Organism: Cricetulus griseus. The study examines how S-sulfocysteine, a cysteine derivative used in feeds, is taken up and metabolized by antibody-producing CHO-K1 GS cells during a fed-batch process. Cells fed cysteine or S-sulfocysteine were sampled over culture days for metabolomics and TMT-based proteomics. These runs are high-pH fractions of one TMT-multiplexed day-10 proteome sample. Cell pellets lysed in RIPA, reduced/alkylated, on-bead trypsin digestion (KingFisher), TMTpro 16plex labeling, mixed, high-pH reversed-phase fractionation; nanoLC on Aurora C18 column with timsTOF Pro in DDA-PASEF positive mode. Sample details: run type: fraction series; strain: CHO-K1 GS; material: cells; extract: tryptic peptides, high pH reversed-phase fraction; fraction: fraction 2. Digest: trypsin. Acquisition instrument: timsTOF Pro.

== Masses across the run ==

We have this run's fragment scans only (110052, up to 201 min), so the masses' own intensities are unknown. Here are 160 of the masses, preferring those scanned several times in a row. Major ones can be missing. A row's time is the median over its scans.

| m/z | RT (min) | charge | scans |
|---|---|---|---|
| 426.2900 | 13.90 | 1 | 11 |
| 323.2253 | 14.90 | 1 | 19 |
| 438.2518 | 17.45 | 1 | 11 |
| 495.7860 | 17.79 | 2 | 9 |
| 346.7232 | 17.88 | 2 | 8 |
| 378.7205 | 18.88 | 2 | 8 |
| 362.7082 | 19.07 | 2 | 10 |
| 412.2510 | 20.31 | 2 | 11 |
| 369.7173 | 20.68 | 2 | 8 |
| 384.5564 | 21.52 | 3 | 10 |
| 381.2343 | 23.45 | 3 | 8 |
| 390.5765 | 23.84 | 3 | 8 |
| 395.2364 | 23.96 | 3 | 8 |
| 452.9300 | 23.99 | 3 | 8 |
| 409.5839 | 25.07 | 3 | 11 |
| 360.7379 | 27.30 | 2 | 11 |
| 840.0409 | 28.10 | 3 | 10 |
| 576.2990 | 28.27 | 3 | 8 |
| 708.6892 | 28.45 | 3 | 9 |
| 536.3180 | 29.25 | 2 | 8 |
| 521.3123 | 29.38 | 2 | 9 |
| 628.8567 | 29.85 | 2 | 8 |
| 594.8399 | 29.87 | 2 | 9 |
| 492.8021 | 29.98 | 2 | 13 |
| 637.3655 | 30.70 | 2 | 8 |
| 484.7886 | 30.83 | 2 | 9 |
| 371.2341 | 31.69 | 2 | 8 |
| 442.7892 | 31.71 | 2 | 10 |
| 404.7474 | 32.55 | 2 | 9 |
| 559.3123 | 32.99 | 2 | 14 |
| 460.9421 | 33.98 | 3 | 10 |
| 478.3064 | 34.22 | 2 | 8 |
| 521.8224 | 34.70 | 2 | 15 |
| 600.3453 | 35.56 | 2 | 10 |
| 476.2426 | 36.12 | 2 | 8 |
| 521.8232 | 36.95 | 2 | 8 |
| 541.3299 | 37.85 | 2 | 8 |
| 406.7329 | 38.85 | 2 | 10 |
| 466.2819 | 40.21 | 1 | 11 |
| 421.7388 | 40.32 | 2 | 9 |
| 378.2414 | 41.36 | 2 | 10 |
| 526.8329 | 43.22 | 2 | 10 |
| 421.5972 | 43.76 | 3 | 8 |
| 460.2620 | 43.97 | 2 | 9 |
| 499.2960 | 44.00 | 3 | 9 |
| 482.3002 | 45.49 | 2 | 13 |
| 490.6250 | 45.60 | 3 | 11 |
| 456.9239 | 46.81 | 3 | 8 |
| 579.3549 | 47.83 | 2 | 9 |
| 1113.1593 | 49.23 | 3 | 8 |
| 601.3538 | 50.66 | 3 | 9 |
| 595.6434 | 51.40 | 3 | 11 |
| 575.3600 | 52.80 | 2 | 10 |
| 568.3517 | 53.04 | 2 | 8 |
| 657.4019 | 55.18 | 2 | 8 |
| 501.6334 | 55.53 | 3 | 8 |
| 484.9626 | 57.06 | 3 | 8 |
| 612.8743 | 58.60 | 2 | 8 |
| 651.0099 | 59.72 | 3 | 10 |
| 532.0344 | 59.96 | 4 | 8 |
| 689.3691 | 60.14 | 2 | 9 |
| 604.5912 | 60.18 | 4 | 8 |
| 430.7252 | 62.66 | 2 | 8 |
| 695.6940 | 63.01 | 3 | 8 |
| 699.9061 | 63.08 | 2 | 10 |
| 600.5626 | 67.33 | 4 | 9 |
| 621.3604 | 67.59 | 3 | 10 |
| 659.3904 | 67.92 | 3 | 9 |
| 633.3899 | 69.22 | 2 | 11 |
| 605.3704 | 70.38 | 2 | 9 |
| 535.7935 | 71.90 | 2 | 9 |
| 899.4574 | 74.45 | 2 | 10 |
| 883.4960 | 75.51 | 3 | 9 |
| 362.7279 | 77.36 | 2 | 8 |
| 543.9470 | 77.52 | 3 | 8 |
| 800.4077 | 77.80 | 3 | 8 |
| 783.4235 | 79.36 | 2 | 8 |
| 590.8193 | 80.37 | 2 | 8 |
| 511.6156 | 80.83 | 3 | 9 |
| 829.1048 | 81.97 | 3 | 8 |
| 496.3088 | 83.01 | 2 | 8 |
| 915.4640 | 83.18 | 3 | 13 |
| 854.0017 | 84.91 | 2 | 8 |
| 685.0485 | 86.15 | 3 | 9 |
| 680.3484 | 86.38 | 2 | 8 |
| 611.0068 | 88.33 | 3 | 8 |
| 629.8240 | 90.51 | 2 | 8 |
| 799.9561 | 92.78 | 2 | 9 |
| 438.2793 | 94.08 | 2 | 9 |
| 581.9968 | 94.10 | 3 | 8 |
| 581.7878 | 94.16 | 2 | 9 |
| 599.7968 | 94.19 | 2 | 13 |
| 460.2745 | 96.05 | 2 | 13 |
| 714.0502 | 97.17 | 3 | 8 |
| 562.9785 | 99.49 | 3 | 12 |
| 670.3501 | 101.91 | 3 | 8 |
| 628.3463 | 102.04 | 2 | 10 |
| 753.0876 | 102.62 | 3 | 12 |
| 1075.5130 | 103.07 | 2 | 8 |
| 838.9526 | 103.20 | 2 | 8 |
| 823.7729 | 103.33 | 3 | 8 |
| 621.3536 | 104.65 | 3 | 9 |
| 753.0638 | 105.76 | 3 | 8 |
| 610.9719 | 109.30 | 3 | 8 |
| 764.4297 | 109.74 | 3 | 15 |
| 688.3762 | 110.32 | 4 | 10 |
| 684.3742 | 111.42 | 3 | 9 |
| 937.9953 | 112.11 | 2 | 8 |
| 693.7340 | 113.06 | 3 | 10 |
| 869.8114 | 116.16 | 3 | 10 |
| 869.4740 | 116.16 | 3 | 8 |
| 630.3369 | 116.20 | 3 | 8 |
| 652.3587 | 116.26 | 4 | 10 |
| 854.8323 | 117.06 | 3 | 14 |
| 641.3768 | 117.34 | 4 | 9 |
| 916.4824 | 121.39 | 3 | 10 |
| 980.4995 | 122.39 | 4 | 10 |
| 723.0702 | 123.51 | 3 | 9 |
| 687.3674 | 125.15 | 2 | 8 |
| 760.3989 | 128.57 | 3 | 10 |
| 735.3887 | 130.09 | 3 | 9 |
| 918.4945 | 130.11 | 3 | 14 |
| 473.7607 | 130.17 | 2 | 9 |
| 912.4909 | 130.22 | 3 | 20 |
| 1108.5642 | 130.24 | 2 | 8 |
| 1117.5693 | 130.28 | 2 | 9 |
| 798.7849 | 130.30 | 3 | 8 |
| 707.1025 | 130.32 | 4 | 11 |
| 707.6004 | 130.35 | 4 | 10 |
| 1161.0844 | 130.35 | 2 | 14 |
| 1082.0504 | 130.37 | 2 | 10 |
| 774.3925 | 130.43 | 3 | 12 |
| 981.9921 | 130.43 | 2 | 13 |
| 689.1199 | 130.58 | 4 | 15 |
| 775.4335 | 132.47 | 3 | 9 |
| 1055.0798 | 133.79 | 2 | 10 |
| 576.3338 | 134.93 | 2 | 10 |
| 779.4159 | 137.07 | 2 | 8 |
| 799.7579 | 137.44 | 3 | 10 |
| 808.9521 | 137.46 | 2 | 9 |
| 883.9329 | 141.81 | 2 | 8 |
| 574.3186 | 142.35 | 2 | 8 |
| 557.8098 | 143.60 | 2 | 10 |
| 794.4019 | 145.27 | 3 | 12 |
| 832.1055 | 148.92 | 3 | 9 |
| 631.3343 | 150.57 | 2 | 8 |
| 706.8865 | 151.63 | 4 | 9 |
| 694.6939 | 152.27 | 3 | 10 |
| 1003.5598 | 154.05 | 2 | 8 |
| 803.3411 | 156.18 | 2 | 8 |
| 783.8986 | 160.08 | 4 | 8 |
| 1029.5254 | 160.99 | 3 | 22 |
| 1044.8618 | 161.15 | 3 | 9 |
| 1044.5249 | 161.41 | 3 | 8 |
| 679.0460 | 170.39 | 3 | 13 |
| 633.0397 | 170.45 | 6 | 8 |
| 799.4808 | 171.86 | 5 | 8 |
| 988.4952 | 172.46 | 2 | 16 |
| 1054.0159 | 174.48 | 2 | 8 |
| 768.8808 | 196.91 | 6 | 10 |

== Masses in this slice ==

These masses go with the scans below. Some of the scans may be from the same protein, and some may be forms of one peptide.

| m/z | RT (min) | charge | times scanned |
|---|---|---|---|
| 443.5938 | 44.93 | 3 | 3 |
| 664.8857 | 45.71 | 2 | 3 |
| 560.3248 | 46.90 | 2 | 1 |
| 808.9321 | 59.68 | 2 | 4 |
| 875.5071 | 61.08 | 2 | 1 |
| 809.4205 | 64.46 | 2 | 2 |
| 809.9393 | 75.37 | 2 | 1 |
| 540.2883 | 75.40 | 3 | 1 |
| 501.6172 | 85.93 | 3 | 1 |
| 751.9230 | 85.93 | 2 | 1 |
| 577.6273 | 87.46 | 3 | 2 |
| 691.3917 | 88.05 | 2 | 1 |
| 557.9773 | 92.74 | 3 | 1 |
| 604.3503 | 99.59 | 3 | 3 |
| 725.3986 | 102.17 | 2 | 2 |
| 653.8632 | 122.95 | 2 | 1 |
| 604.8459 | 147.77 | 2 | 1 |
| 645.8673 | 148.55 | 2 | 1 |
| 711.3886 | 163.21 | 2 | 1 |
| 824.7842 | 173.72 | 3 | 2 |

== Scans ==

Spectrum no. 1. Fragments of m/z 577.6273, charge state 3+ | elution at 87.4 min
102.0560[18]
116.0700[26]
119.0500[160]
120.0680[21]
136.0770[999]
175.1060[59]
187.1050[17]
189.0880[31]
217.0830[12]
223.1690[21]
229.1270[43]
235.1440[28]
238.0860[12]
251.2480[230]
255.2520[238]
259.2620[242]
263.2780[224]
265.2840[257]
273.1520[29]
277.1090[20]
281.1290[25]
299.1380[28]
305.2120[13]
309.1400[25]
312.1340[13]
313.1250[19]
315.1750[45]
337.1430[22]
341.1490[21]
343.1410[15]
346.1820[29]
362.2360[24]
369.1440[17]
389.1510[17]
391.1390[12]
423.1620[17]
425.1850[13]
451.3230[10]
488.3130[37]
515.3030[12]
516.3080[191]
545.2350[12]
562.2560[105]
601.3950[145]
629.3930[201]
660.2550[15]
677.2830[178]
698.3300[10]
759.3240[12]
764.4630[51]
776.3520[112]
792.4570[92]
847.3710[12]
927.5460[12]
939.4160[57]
Best candidate: (tmtpro)-GPGLYYVDSEGNR 99%
From: Proteasome subunit beta (Psmb5, G3HRD9)
Annotation: [(346.1820, "y3"), (562.2560, "y5"), (677.2830, "y6"), (776.3520, "y7"), (939.4160, "y8"), (362.2360, "b1"), (516.3080, "b3"), (629.3930, "b4"), (792.4570, "b5"), (545.2350, "y5-17"), (660.2550, "y6-17"), (759.3240, "y7-17"), (488.3130, "a3"), (601.3950, "a4"), (764.4630, "a5"), (189.0880, "int. SE-28"), (217.0830, "int. SE"), (102.0560, "E immonium"), (136.0770, "Y immonium"), (305.2120, "intact tag")]

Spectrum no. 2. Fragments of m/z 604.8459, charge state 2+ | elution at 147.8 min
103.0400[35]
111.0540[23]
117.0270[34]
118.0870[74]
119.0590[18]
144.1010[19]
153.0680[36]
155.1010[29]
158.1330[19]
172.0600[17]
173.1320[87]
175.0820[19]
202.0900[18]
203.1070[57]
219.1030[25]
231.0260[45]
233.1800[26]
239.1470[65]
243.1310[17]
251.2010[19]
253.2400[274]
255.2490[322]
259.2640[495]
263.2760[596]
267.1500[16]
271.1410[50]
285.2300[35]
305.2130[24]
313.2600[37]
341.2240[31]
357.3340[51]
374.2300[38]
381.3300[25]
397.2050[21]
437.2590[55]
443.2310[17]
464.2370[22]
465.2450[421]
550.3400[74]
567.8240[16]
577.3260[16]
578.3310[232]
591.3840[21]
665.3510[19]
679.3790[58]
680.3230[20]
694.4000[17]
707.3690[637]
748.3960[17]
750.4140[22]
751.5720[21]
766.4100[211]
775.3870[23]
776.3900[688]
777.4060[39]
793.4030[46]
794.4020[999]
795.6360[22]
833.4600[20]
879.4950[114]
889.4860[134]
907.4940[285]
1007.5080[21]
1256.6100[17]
Best candidate: (tmtpro)-C(cam)IESLIAV 95%
From: Protein S100 (H671_1g3381, A0A061II04)
Annotation: [(118.0870, "y1"), (465.2450, "b1"), (578.3310, "b2"), (707.3690, "b3"), (794.4020, "b4"), (907.4940, "b5"), (776.3900, "b4-18"), (889.4860, "b5-18"), (550.3400, "a2"), (679.3790, "a3"), (766.4100, "a4"), (879.4950, "a5"), (305.2130, "intact tag")]

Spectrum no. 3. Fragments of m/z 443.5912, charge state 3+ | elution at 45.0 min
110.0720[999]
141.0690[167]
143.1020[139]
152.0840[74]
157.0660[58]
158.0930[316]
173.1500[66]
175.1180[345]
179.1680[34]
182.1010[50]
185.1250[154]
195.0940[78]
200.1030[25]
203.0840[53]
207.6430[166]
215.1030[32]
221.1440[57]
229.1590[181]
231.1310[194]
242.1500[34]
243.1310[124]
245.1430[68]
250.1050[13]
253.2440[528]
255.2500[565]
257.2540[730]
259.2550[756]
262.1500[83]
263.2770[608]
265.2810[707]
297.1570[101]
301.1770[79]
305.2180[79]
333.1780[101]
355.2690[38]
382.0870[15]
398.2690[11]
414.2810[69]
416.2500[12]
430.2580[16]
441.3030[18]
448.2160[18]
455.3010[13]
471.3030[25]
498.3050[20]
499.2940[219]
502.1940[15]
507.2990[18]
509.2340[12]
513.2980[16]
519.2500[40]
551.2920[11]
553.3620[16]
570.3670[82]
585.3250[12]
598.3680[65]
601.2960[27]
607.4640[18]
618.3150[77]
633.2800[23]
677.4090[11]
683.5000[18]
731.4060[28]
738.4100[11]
Best candidate: (tmtpro)-HGVIVAADSR 99%
From: Proteasome subunit beta (Psmb5, G3HRD9)
Annotation: [(175.1180, "y1"), (262.1500, "y2"), (448.2160, "y4"), (519.2500, "y5"), (618.3150, "y6"), (731.4060, "y7"), (499.2940, "b2"), (598.3680, "b3"), (158.0930, "y1-17"), (601.2960, "y6-17"), (414.2810, "a1"), (471.3030, "a2"), (570.3670, "a3"), (242.1500, "int. VAA"), (110.0720, "H immonium")]

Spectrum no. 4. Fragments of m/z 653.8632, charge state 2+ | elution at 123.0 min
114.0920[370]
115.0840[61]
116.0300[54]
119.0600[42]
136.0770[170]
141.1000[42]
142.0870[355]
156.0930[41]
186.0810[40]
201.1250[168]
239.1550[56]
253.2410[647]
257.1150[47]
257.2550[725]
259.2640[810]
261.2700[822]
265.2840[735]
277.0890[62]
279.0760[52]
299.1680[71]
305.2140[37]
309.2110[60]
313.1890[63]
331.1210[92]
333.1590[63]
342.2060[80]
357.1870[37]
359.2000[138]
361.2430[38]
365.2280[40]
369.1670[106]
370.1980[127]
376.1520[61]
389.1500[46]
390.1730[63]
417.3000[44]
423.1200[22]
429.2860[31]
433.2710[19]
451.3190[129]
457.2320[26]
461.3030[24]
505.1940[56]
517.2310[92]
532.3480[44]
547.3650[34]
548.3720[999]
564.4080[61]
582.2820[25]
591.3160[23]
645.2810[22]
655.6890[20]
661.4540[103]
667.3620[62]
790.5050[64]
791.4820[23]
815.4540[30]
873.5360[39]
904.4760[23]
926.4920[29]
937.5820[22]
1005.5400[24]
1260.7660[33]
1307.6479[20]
Best candidate: (ac)-VDIM(ox)ELPK(tmtpro) 99%
From: Replication protein A 14 kDa subunit (Rpa3, G3HJH9)
Annotation: [(451.3190, "y1"), (548.3720, "y2"), (661.4540, "y3"), (790.5050, "y4"), (142.0870, "b1"), (257.1150, "b2"), (370.1980, "b3"), (517.2310, "b4"), (873.5360, "y5-64"), (114.0920, "a1"), (342.2060, "a3"), (376.1520, "int. DIM(ox)"), (505.1940, "int. DIM(ox)E"), (305.2140, "intact tag")]

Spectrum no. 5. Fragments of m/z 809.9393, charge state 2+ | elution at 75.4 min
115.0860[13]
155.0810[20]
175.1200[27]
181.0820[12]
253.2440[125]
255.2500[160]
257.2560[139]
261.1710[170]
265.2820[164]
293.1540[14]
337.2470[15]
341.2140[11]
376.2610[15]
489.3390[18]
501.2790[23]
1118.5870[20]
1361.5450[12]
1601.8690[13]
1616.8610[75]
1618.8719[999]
Best candidate: (tmtpro)-AISGLEQDQPTR 90%
From: Zinc finger protein ZPR1 (I79_019552, G3I7Q5)
Annotation: [(175.1200, "y1"), (501.2790, "y4"), (489.3390, "b2"), (1118.5870, "b8"), (1618.8719, "prec")]

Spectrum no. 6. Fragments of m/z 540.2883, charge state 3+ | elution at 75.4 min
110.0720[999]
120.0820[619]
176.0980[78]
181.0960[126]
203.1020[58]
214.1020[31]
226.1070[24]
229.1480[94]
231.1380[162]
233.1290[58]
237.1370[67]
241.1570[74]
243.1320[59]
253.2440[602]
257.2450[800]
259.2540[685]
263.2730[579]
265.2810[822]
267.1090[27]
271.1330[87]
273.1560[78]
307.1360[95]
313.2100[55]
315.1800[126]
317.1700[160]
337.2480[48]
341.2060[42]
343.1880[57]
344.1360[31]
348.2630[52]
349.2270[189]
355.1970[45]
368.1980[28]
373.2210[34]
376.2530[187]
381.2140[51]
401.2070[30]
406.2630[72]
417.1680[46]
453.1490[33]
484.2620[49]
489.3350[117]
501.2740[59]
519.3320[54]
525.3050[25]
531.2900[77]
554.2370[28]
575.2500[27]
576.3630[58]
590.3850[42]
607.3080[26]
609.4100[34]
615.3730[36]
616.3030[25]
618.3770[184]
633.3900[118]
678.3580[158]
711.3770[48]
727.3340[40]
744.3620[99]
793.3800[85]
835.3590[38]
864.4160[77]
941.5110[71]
Best candidate: (tmtpro)-AISGLEQDQPTR 90%
From: Zinc finger protein ZPR1 (I79_019552, G3I7Q5)
Annotation: [(373.2210, "y3"), (501.2740, "y4"), (616.3030, "y5"), (744.3620, "y6"), (376.2530, "b1"), (489.3350, "b2"), (576.3630, "b3"), (633.3900, "b4"), (727.3340, "y6-17"), (615.3730, "b4-18"), (348.2630, "a1")]

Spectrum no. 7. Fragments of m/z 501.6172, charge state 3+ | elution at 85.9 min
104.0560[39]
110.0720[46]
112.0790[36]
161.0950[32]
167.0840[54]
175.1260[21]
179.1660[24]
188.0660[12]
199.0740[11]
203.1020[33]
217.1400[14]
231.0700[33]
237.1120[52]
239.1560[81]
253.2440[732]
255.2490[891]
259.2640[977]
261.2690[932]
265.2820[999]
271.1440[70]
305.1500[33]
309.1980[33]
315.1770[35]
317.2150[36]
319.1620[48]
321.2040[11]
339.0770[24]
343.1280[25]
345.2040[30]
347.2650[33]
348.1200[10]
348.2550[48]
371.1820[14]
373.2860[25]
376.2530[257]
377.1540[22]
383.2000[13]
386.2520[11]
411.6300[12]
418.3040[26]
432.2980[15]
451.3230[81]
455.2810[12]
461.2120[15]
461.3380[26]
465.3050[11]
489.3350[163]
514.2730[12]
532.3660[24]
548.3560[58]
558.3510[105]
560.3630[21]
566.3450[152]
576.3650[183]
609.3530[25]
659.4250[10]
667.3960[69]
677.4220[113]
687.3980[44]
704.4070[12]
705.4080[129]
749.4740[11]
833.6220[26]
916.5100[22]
Best candidate: (tmtpro)-AISEMTDK(tmtpro) 99%
From: ADP-ribosylation factor (Arf4, G3GUS2)
Annotation: [(451.3230, "y1"), (566.3450, "y2"), (667.3960, "y3"), (376.2530, "b1"), (489.3350, "b2"), (576.3650, "b3"), (705.4080, "b4"), (558.3510, "b3-18"), (687.3980, "b4-18"), (348.2550, "a1"), (461.3380, "a2")]

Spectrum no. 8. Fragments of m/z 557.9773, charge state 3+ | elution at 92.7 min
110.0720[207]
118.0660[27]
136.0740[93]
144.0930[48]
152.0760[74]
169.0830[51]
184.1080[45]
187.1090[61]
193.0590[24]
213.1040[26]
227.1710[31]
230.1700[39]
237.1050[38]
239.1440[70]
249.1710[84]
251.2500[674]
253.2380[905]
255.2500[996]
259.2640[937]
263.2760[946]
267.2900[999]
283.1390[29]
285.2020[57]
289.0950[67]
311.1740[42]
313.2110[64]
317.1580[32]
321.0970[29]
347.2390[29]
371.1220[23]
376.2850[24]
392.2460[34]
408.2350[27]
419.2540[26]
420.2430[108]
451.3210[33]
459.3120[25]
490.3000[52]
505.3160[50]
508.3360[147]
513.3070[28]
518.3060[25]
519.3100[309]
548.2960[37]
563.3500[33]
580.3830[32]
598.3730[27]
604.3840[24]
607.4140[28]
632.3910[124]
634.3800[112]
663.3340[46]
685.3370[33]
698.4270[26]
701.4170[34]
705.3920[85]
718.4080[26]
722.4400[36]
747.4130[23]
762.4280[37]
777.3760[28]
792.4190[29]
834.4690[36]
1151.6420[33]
Best candidate: (tmtpro)-DVLC(cam)GTDVGK(tmtpro) 90%
From: Transcriptional repressor NF-X1 (Nfx1, A0A9J7GNB4)
Annotation: [(451.3210, "y1"), (508.3360, "y2"), (607.4140, "y3"), (722.4400, "y4"), (420.2430, "b1"), (519.3100, "b2"), (632.3910, "b3"), (792.4190, "b4"), (392.2460, "a1")]

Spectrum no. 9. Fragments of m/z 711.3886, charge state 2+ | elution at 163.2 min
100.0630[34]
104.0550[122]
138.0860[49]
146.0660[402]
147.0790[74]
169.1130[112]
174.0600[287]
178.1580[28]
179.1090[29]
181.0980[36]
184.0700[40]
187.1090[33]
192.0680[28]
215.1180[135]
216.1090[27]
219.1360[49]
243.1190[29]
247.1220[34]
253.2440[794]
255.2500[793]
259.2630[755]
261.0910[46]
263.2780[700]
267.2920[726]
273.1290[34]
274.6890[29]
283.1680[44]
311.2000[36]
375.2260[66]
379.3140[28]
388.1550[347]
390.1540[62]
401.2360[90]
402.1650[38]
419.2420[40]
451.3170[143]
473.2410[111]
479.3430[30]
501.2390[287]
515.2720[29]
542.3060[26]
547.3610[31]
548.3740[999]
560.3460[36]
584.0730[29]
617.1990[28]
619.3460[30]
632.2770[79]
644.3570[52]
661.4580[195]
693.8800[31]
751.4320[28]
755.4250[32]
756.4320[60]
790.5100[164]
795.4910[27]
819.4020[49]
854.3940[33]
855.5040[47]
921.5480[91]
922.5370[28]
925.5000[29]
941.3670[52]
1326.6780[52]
Relative to scan 4, this peptide measures about 115.05 Da heavier. Shared peaks include that scan's y1, y2, y3 and y4. Shifted by that mass: that scan's b4 to 632.2770 (b5 here).
Best candidate: (ac)-MVDIMELPK(tmtpro) 99%
From: Replication protein A 14 kDa subunit (Rpa3, G3HJH9)
Annotation: [(451.3170, "y1"), (548.3740, "y2"), (661.4580, "y3"), (790.5100, "y4"), (921.5480, "y5"), (174.0600, "b1"), (273.1290, "b2"), (388.1550, "b3"), (501.2390, "b4"), (632.2770, "b5"), (146.0660, "a1"), (473.2410, "a4"), (104.0550, "M immonium")]

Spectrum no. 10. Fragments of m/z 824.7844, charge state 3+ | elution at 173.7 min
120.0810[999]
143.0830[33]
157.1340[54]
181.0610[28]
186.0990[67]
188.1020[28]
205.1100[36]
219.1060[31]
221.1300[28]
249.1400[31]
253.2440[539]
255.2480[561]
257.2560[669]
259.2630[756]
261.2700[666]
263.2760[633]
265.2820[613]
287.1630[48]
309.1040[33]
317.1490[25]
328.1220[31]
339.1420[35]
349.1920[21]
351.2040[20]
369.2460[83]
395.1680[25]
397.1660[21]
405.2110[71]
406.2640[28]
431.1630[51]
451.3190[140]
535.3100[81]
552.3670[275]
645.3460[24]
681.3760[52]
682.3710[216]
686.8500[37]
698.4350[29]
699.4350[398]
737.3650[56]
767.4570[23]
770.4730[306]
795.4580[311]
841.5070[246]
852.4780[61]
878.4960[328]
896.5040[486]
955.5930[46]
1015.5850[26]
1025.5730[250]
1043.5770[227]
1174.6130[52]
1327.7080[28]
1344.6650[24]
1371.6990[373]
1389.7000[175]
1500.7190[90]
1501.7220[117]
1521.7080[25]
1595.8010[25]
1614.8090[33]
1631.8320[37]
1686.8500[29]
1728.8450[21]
Best candidate: (tmtpro)-TEFLTFMNTELAAFTK(tmtpro) 99%
From: Protein S100 (H671_1g3381, A0A061II04)
Annotation: [(451.3190, "y1"), (552.3670, "y2"), (699.4350, "y3"), (770.4730, "y4"), (841.5070, "y5"), (406.2640, "b1"), (535.3100, "b2"), (682.3710, "b3"), (795.4580, "b4"), (896.5040, "b5"), (1043.5770, "b6"), (1174.6130, "b7"), (1389.7000, "b9"), (1631.8320, "b11"), (878.4960, "b5-18"), (1025.5730, "b6-18"), (1371.6990, "b9-18"), (1501.7220, "b10-17"), (1614.8090, "b11-17"), (767.4570, "a4"), (143.0830, "int. AA"), (120.0810, "F immonium")]

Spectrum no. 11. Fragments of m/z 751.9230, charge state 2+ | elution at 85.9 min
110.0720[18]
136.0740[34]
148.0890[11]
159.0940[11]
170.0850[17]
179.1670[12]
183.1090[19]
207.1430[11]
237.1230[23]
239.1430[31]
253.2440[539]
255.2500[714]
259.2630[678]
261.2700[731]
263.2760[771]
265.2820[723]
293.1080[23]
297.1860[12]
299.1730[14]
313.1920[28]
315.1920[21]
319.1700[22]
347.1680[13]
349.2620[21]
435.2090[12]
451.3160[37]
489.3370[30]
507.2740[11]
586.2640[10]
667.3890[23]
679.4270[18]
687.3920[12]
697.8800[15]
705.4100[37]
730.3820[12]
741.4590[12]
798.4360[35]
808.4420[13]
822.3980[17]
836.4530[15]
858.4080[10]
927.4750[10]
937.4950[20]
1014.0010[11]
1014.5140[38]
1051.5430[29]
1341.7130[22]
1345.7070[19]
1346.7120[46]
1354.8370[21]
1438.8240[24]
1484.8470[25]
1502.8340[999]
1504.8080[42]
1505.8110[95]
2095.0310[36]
Same neutral mass as scan 7, at another charge and at about the same time. Recurring here: scan 7's b2, b4, y1 and y3.
Best candidate: (tmtpro)-AISEMTDK(tmtpro) 85%
From: ADP-ribosylation factor (Arf4, G3GUS2)
Annotation: [(451.3160, "y1"), (667.3890, "y3"), (798.4360, "y4"), (927.4750, "y5"), (1014.5140, "y6"), (489.3370, "b2"), (705.4100, "b4"), (836.4530, "b5"), (937.4950, "b6"), (687.3920, "b4-18"), (1502.8340, "prec")]

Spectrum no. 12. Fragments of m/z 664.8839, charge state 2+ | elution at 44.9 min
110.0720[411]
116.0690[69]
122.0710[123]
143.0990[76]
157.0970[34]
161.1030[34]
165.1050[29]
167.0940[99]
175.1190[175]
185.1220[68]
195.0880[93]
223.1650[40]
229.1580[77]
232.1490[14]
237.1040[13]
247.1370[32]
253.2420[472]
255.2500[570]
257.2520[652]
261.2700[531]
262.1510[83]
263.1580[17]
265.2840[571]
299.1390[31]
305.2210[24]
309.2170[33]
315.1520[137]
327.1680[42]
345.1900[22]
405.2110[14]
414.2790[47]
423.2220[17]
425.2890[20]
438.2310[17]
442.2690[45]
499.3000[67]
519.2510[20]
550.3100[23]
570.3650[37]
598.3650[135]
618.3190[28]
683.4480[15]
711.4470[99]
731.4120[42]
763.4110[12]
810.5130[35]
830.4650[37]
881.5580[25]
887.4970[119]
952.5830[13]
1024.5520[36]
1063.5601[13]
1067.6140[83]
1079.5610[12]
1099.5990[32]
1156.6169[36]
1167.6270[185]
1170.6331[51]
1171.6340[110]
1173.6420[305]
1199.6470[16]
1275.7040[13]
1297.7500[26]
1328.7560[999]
The same neutral mass as scan 3, at another charge and at about the same time. Shared peaks include that scan's b2, b3, y1, y2, y5, y6 and y7.
Best candidate: (tmtpro)-HGVIVAADSR 99%
From: Proteasome subunit beta (Psmb5, G3HRD9)
Annotation: [(175.1190, "y1"), (262.1510, "y2"), (519.2510, "y5"), (618.3190, "y6"), (731.4120, "y7"), (830.4650, "y8"), (887.4970, "y9"), (442.2690, "b1"), (499.3000, "b2"), (598.3650, "b3"), (711.4470, "b4"), (810.5130, "b5"), (881.5580, "b6"), (952.5830, "b7"), (1067.6140, "b8"), (414.2790, "a1"), (570.3650, "a3"), (683.4480, "a4"), (1328.7560, "prec"), (110.0720, "H immonium")]

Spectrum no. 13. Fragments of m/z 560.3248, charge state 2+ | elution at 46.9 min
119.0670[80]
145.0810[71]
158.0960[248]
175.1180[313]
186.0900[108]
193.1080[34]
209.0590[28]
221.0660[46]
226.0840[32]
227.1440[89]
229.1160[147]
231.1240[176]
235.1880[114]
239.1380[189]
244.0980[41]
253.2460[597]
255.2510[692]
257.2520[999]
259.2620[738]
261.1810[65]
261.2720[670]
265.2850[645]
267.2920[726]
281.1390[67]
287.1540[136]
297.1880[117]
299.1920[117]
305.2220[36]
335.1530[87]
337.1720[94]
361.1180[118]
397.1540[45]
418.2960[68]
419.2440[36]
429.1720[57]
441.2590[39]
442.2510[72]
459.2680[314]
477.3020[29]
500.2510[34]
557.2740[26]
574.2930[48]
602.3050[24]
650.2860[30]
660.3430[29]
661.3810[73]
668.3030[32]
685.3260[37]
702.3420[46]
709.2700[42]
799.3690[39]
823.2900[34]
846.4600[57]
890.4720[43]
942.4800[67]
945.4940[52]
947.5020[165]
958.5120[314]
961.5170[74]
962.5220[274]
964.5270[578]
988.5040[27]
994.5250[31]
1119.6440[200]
Best candidate: (tmtpro)-IQDQGVR 90%
From: Zinc finger protein ZPR1 (I79_019552, G3I7Q5)
Annotation: [(175.1180, "y1"), (459.2680, "y4"), (574.2930, "y5"), (418.2960, "b1"), (661.3810, "b3"), (846.4600, "b5"), (685.3260, "y6-17"), (1119.6440, "prec")]

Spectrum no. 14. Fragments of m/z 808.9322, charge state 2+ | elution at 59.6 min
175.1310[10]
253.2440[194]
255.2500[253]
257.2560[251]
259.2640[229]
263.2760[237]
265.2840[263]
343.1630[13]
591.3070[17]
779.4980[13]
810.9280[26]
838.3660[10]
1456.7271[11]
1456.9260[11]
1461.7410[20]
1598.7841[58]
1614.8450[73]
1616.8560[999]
Best candidate: (tmtpro)-DGNSC(cam)QLSK(tmtpro) 90%
From: Protein S100 (H671_1g3381, A0A061II04)
Annotation: [(779.4980, "y4"), (591.3070, "b3"), (838.3660, "b5"), (1616.8560, "prec")]

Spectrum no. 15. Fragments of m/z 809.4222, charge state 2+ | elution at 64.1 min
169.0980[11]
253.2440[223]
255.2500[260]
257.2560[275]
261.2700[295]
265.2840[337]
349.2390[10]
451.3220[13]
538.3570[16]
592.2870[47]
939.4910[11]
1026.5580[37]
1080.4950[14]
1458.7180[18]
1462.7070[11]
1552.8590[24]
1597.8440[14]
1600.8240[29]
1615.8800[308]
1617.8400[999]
Best candidate: (tmtpro)-DGN(deam)SC(cam)QLSK(tmtpro) 70%
From: Protein S100 (H671_1g3381, A0A061II04), if the peptide is right
Annotation: [(451.3220, "y1"), (538.3570, "y2"), (1026.5580, "y6"), (592.2870, "b3"), (1080.4950, "b7"), (1617.8400, "prec")]

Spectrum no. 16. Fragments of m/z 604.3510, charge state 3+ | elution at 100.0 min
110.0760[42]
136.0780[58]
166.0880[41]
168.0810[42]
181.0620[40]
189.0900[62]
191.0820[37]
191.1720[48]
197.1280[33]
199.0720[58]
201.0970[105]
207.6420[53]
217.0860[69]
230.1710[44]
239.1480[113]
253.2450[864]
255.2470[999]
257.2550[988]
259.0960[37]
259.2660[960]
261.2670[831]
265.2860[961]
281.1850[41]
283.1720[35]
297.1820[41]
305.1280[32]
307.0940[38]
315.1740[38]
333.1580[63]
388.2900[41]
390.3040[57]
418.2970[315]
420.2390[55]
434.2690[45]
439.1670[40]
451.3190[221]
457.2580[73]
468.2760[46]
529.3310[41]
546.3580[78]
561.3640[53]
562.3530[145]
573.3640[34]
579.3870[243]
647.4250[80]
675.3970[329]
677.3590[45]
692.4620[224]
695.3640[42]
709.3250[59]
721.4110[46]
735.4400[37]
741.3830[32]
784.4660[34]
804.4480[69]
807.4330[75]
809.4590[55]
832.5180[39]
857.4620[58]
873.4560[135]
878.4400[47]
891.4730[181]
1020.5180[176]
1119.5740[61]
Best candidate: (tmtpro)-LQEESEVLQK(tmtpro) 99%
From: Queuine tRNA-ribosyltransferase accessory subunit 2 (Qtrt2, A0A9J7GVP9)
Annotation: [(451.3190, "y1"), (579.3870, "y2"), (692.4620, "y3"), (418.2970, "b1"), (546.3580, "b2"), (675.3970, "b3"), (804.4480, "b4"), (891.4730, "b5"), (1020.5180, "b6"), (1119.5740, "b7"), (561.3640, "y2-18"), (562.3530, "y2-17"), (529.3310, "b2-17"), (873.4560, "b5-18"), (390.3040, "a1")]

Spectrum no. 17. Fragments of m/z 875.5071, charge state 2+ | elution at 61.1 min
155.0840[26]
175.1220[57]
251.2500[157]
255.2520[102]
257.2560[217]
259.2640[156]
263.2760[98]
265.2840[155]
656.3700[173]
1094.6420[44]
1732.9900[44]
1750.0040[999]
Best candidate: (tmtpro)-NQK(tmtpro)DPGVLDR 60%
From: Protein S100 (H671_1g3381, A0A061II04), if the peptide is right
Annotation: [(175.1220, "y1"), (656.3700, "y6"), (1094.6420, "b4"), (1750.0040, "prec")]

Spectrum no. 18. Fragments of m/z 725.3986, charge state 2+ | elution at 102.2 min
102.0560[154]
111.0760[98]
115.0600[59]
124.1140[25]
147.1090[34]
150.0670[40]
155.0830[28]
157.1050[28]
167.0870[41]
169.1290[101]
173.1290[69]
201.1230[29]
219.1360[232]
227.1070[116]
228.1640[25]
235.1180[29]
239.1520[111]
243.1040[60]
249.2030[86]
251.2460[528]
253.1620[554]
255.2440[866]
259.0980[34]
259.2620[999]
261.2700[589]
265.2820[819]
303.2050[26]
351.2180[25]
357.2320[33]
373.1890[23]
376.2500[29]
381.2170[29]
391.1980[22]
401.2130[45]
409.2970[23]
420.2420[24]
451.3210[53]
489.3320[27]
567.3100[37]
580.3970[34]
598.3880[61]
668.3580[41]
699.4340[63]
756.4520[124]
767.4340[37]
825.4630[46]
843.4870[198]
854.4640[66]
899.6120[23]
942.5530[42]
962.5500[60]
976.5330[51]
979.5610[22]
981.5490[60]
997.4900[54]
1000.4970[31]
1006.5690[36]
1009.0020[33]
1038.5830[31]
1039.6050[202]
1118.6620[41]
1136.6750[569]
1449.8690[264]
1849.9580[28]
Best candidate: (ac)-AEAPPVSGTFK(tmtpro) 99%
From: Transcriptional repressor NF-X1 (Nfx1, A0A9J7GNB4)
Annotation: [(451.3210, "y1"), (598.3880, "y2"), (699.4340, "y3"), (756.4520, "y4"), (843.4870, "y5"), (942.5530, "y6"), (1039.6050, "y7"), (1136.6750, "y8"), (825.4630, "y5-18"), (1118.6620, "y8-18"), (102.0560, "E immonium")]

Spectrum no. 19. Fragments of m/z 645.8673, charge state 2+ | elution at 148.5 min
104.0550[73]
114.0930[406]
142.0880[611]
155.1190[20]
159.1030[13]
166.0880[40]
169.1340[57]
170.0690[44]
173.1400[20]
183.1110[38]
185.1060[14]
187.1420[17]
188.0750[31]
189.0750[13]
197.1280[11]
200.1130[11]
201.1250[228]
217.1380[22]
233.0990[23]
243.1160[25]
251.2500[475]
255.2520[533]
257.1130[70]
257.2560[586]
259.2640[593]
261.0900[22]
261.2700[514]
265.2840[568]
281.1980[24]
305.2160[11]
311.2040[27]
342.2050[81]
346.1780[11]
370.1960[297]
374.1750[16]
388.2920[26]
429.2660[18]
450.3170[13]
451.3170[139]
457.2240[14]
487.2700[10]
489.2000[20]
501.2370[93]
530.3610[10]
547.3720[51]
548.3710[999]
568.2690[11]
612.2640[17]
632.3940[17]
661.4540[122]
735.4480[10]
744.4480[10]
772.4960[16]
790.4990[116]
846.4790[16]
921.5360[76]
Relative to scan 4, this peptide measures about 15.99 Da lighter. Shared peaks include that scan's b1, b2, b3, y1, y2, y3 and y4. Shifted by that mass: that scan's b4 to 501.2370.
Best candidate: (ac)-VDIMELPK(tmtpro) 99%
From: Replication protein A 14 kDa subunit (Rpa3, G3HJH9)
Annotation: [(451.3170, "y1"), (548.3710, "y2"), (661.4540, "y3"), (790.4990, "y4"), (921.5360, "y5"), (142.0880, "b1"), (257.1130, "b2"), (370.1960, "b3"), (501.2370, "b4"), (530.3610, "y2-18"), (612.2640, "b5-18"), (114.0930, "a1"), (342.2050, "a3"), (261.0900, "int. ME"), (374.1750, "int. IME"), (489.2000, "int. DIME"), (104.0550, "M immonium"), (305.2160, "intact tag")]

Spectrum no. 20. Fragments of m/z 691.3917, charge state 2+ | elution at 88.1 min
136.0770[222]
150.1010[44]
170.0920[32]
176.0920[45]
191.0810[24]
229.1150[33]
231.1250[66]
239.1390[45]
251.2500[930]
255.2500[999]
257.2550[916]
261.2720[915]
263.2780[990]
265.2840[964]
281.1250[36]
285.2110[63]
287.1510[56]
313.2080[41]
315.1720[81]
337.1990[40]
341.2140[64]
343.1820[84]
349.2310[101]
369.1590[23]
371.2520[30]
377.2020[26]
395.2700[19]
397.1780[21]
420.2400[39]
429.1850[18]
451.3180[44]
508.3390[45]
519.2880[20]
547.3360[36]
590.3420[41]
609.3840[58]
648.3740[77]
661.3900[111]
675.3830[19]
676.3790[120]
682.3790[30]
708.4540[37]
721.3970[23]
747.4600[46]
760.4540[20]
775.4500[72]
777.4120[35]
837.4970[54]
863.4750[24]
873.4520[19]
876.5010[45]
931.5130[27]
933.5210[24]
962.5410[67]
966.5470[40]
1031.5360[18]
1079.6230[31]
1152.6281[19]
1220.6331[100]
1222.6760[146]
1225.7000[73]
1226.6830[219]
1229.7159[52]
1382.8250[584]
Best candidate: (tmtpro)-DVAAVNGLYR 90%
From: ER membrane protein complex subunit 10 (A0A8C2LY30)
Annotation: [(721.3970, "y6"), (863.4750, "y8"), (962.5410, "y9"), (420.2400, "b1"), (590.3420, "b3"), (661.3900, "b4"), (760.4540, "b5"), (931.5130, "b7"), (682.3790, "prec-18^2+"), (136.0770, "Y immonium")]

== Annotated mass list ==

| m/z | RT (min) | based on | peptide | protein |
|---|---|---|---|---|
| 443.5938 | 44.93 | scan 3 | (tmtpro)-HGVIVAADSR | Psmb5 |
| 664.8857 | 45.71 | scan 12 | (tmtpro)-HGVIVAADSR | Psmb5 |
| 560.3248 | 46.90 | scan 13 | (tmtpro)-IQDQGVR | Zinc finger protein ZPR1 (G3I7Q5) |
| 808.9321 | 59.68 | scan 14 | (tmtpro)-DGNSC(cam)QLSK(tmtpro) | Protein S100 (A0A061II04) |
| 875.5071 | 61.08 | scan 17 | (tmtpro)-NQK(tmtpro)DPGVLDR (uncertain) | Protein S100 (A0A061II04), if the peptide is right |
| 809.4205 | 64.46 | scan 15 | (tmtpro)-DGN(deam)SC(cam)QLSK(tmtpro) (uncertain) | Protein S100 (A0A061II04), if the peptide is right |
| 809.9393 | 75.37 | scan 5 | (tmtpro)-AISGLEQDQPTR | Zinc finger protein ZPR1 (G3I7Q5) |
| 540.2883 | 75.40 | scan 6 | (tmtpro)-AISGLEQDQPTR | Zinc finger protein ZPR1 (G3I7Q5) |
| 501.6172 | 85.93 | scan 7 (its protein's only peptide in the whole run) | (tmtpro)-AISEMTDK(tmtpro) | Arf4 (rests on one peptide) |
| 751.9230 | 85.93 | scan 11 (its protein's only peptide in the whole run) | (tmtpro)-AISEMTDK(tmtpro) | Arf4 (rests on one peptide) |
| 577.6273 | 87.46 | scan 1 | (tmtpro)-GPGLYYVDSEGNR | Psmb5 |
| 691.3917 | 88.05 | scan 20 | (tmtpro)-DVAAVNGLYR | ER membrane protein complex subunit 10 (A0A8C2LY30) |
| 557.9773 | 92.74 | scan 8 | (tmtpro)-DVLC(cam)GTDVGK(tmtpro) | Nfx1 |
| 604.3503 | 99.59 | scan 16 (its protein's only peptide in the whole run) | (tmtpro)-LQEESEVLQK(tmtpro) | Qtrt2 (rests on one peptide) |
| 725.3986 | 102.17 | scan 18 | (ac)-AEAPPVSGTFK(tmtpro) | Nfx1 |
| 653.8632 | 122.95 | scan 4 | (ac)-VDIM(ox)ELPK(tmtpro) | Rpa3 |
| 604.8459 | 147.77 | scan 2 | (tmtpro)-C(cam)IESLIAV | Protein S100 (A0A061II04) |
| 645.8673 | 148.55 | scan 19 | (ac)-VDIMELPK(tmtpro) | Rpa3 |
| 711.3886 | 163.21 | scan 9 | (ac)-MVDIMELPK(tmtpro) | Rpa3 |
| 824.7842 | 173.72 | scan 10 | (tmtpro)-TEFLTFMNTELAAFTK(tmtpro) | Protein S100 (A0A061II04) |

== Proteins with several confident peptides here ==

- Scans 1, 3 and 12: 2 peptides of Proteasome subunit beta (Psmb5, G3HRD9). These scans cover residues 69-78 and 167-179 of its 263 residues.
- Scans 2, 10 and 14: 3 peptides of Protein S100 (H671_1g3381, A0A061II04). These scans cover residues 10-17 and 25-49 of its 106 residues. Scans 15 and 17 may belong here too.
- Scans 4, 9 and 19: 2 peptides of Replication protein A 14 kDa subunit (Rpa3, G3HJH9). These scans cover residues 1-9 of its 121 residues.
- Scans 5, 6 and 13: 2 peptides of Zinc finger protein ZPR1 (I79_019552, G3I7Q5). These scans cover residues 96-102 and 153-164 of its 503 residues.
- Scans 8 and 18: 2 peptides of Transcriptional repressor NF-X1 (Nfx1, A0A9J7GNB4). These scans cover residues 2-12 and 539-548 of its 1120 residues.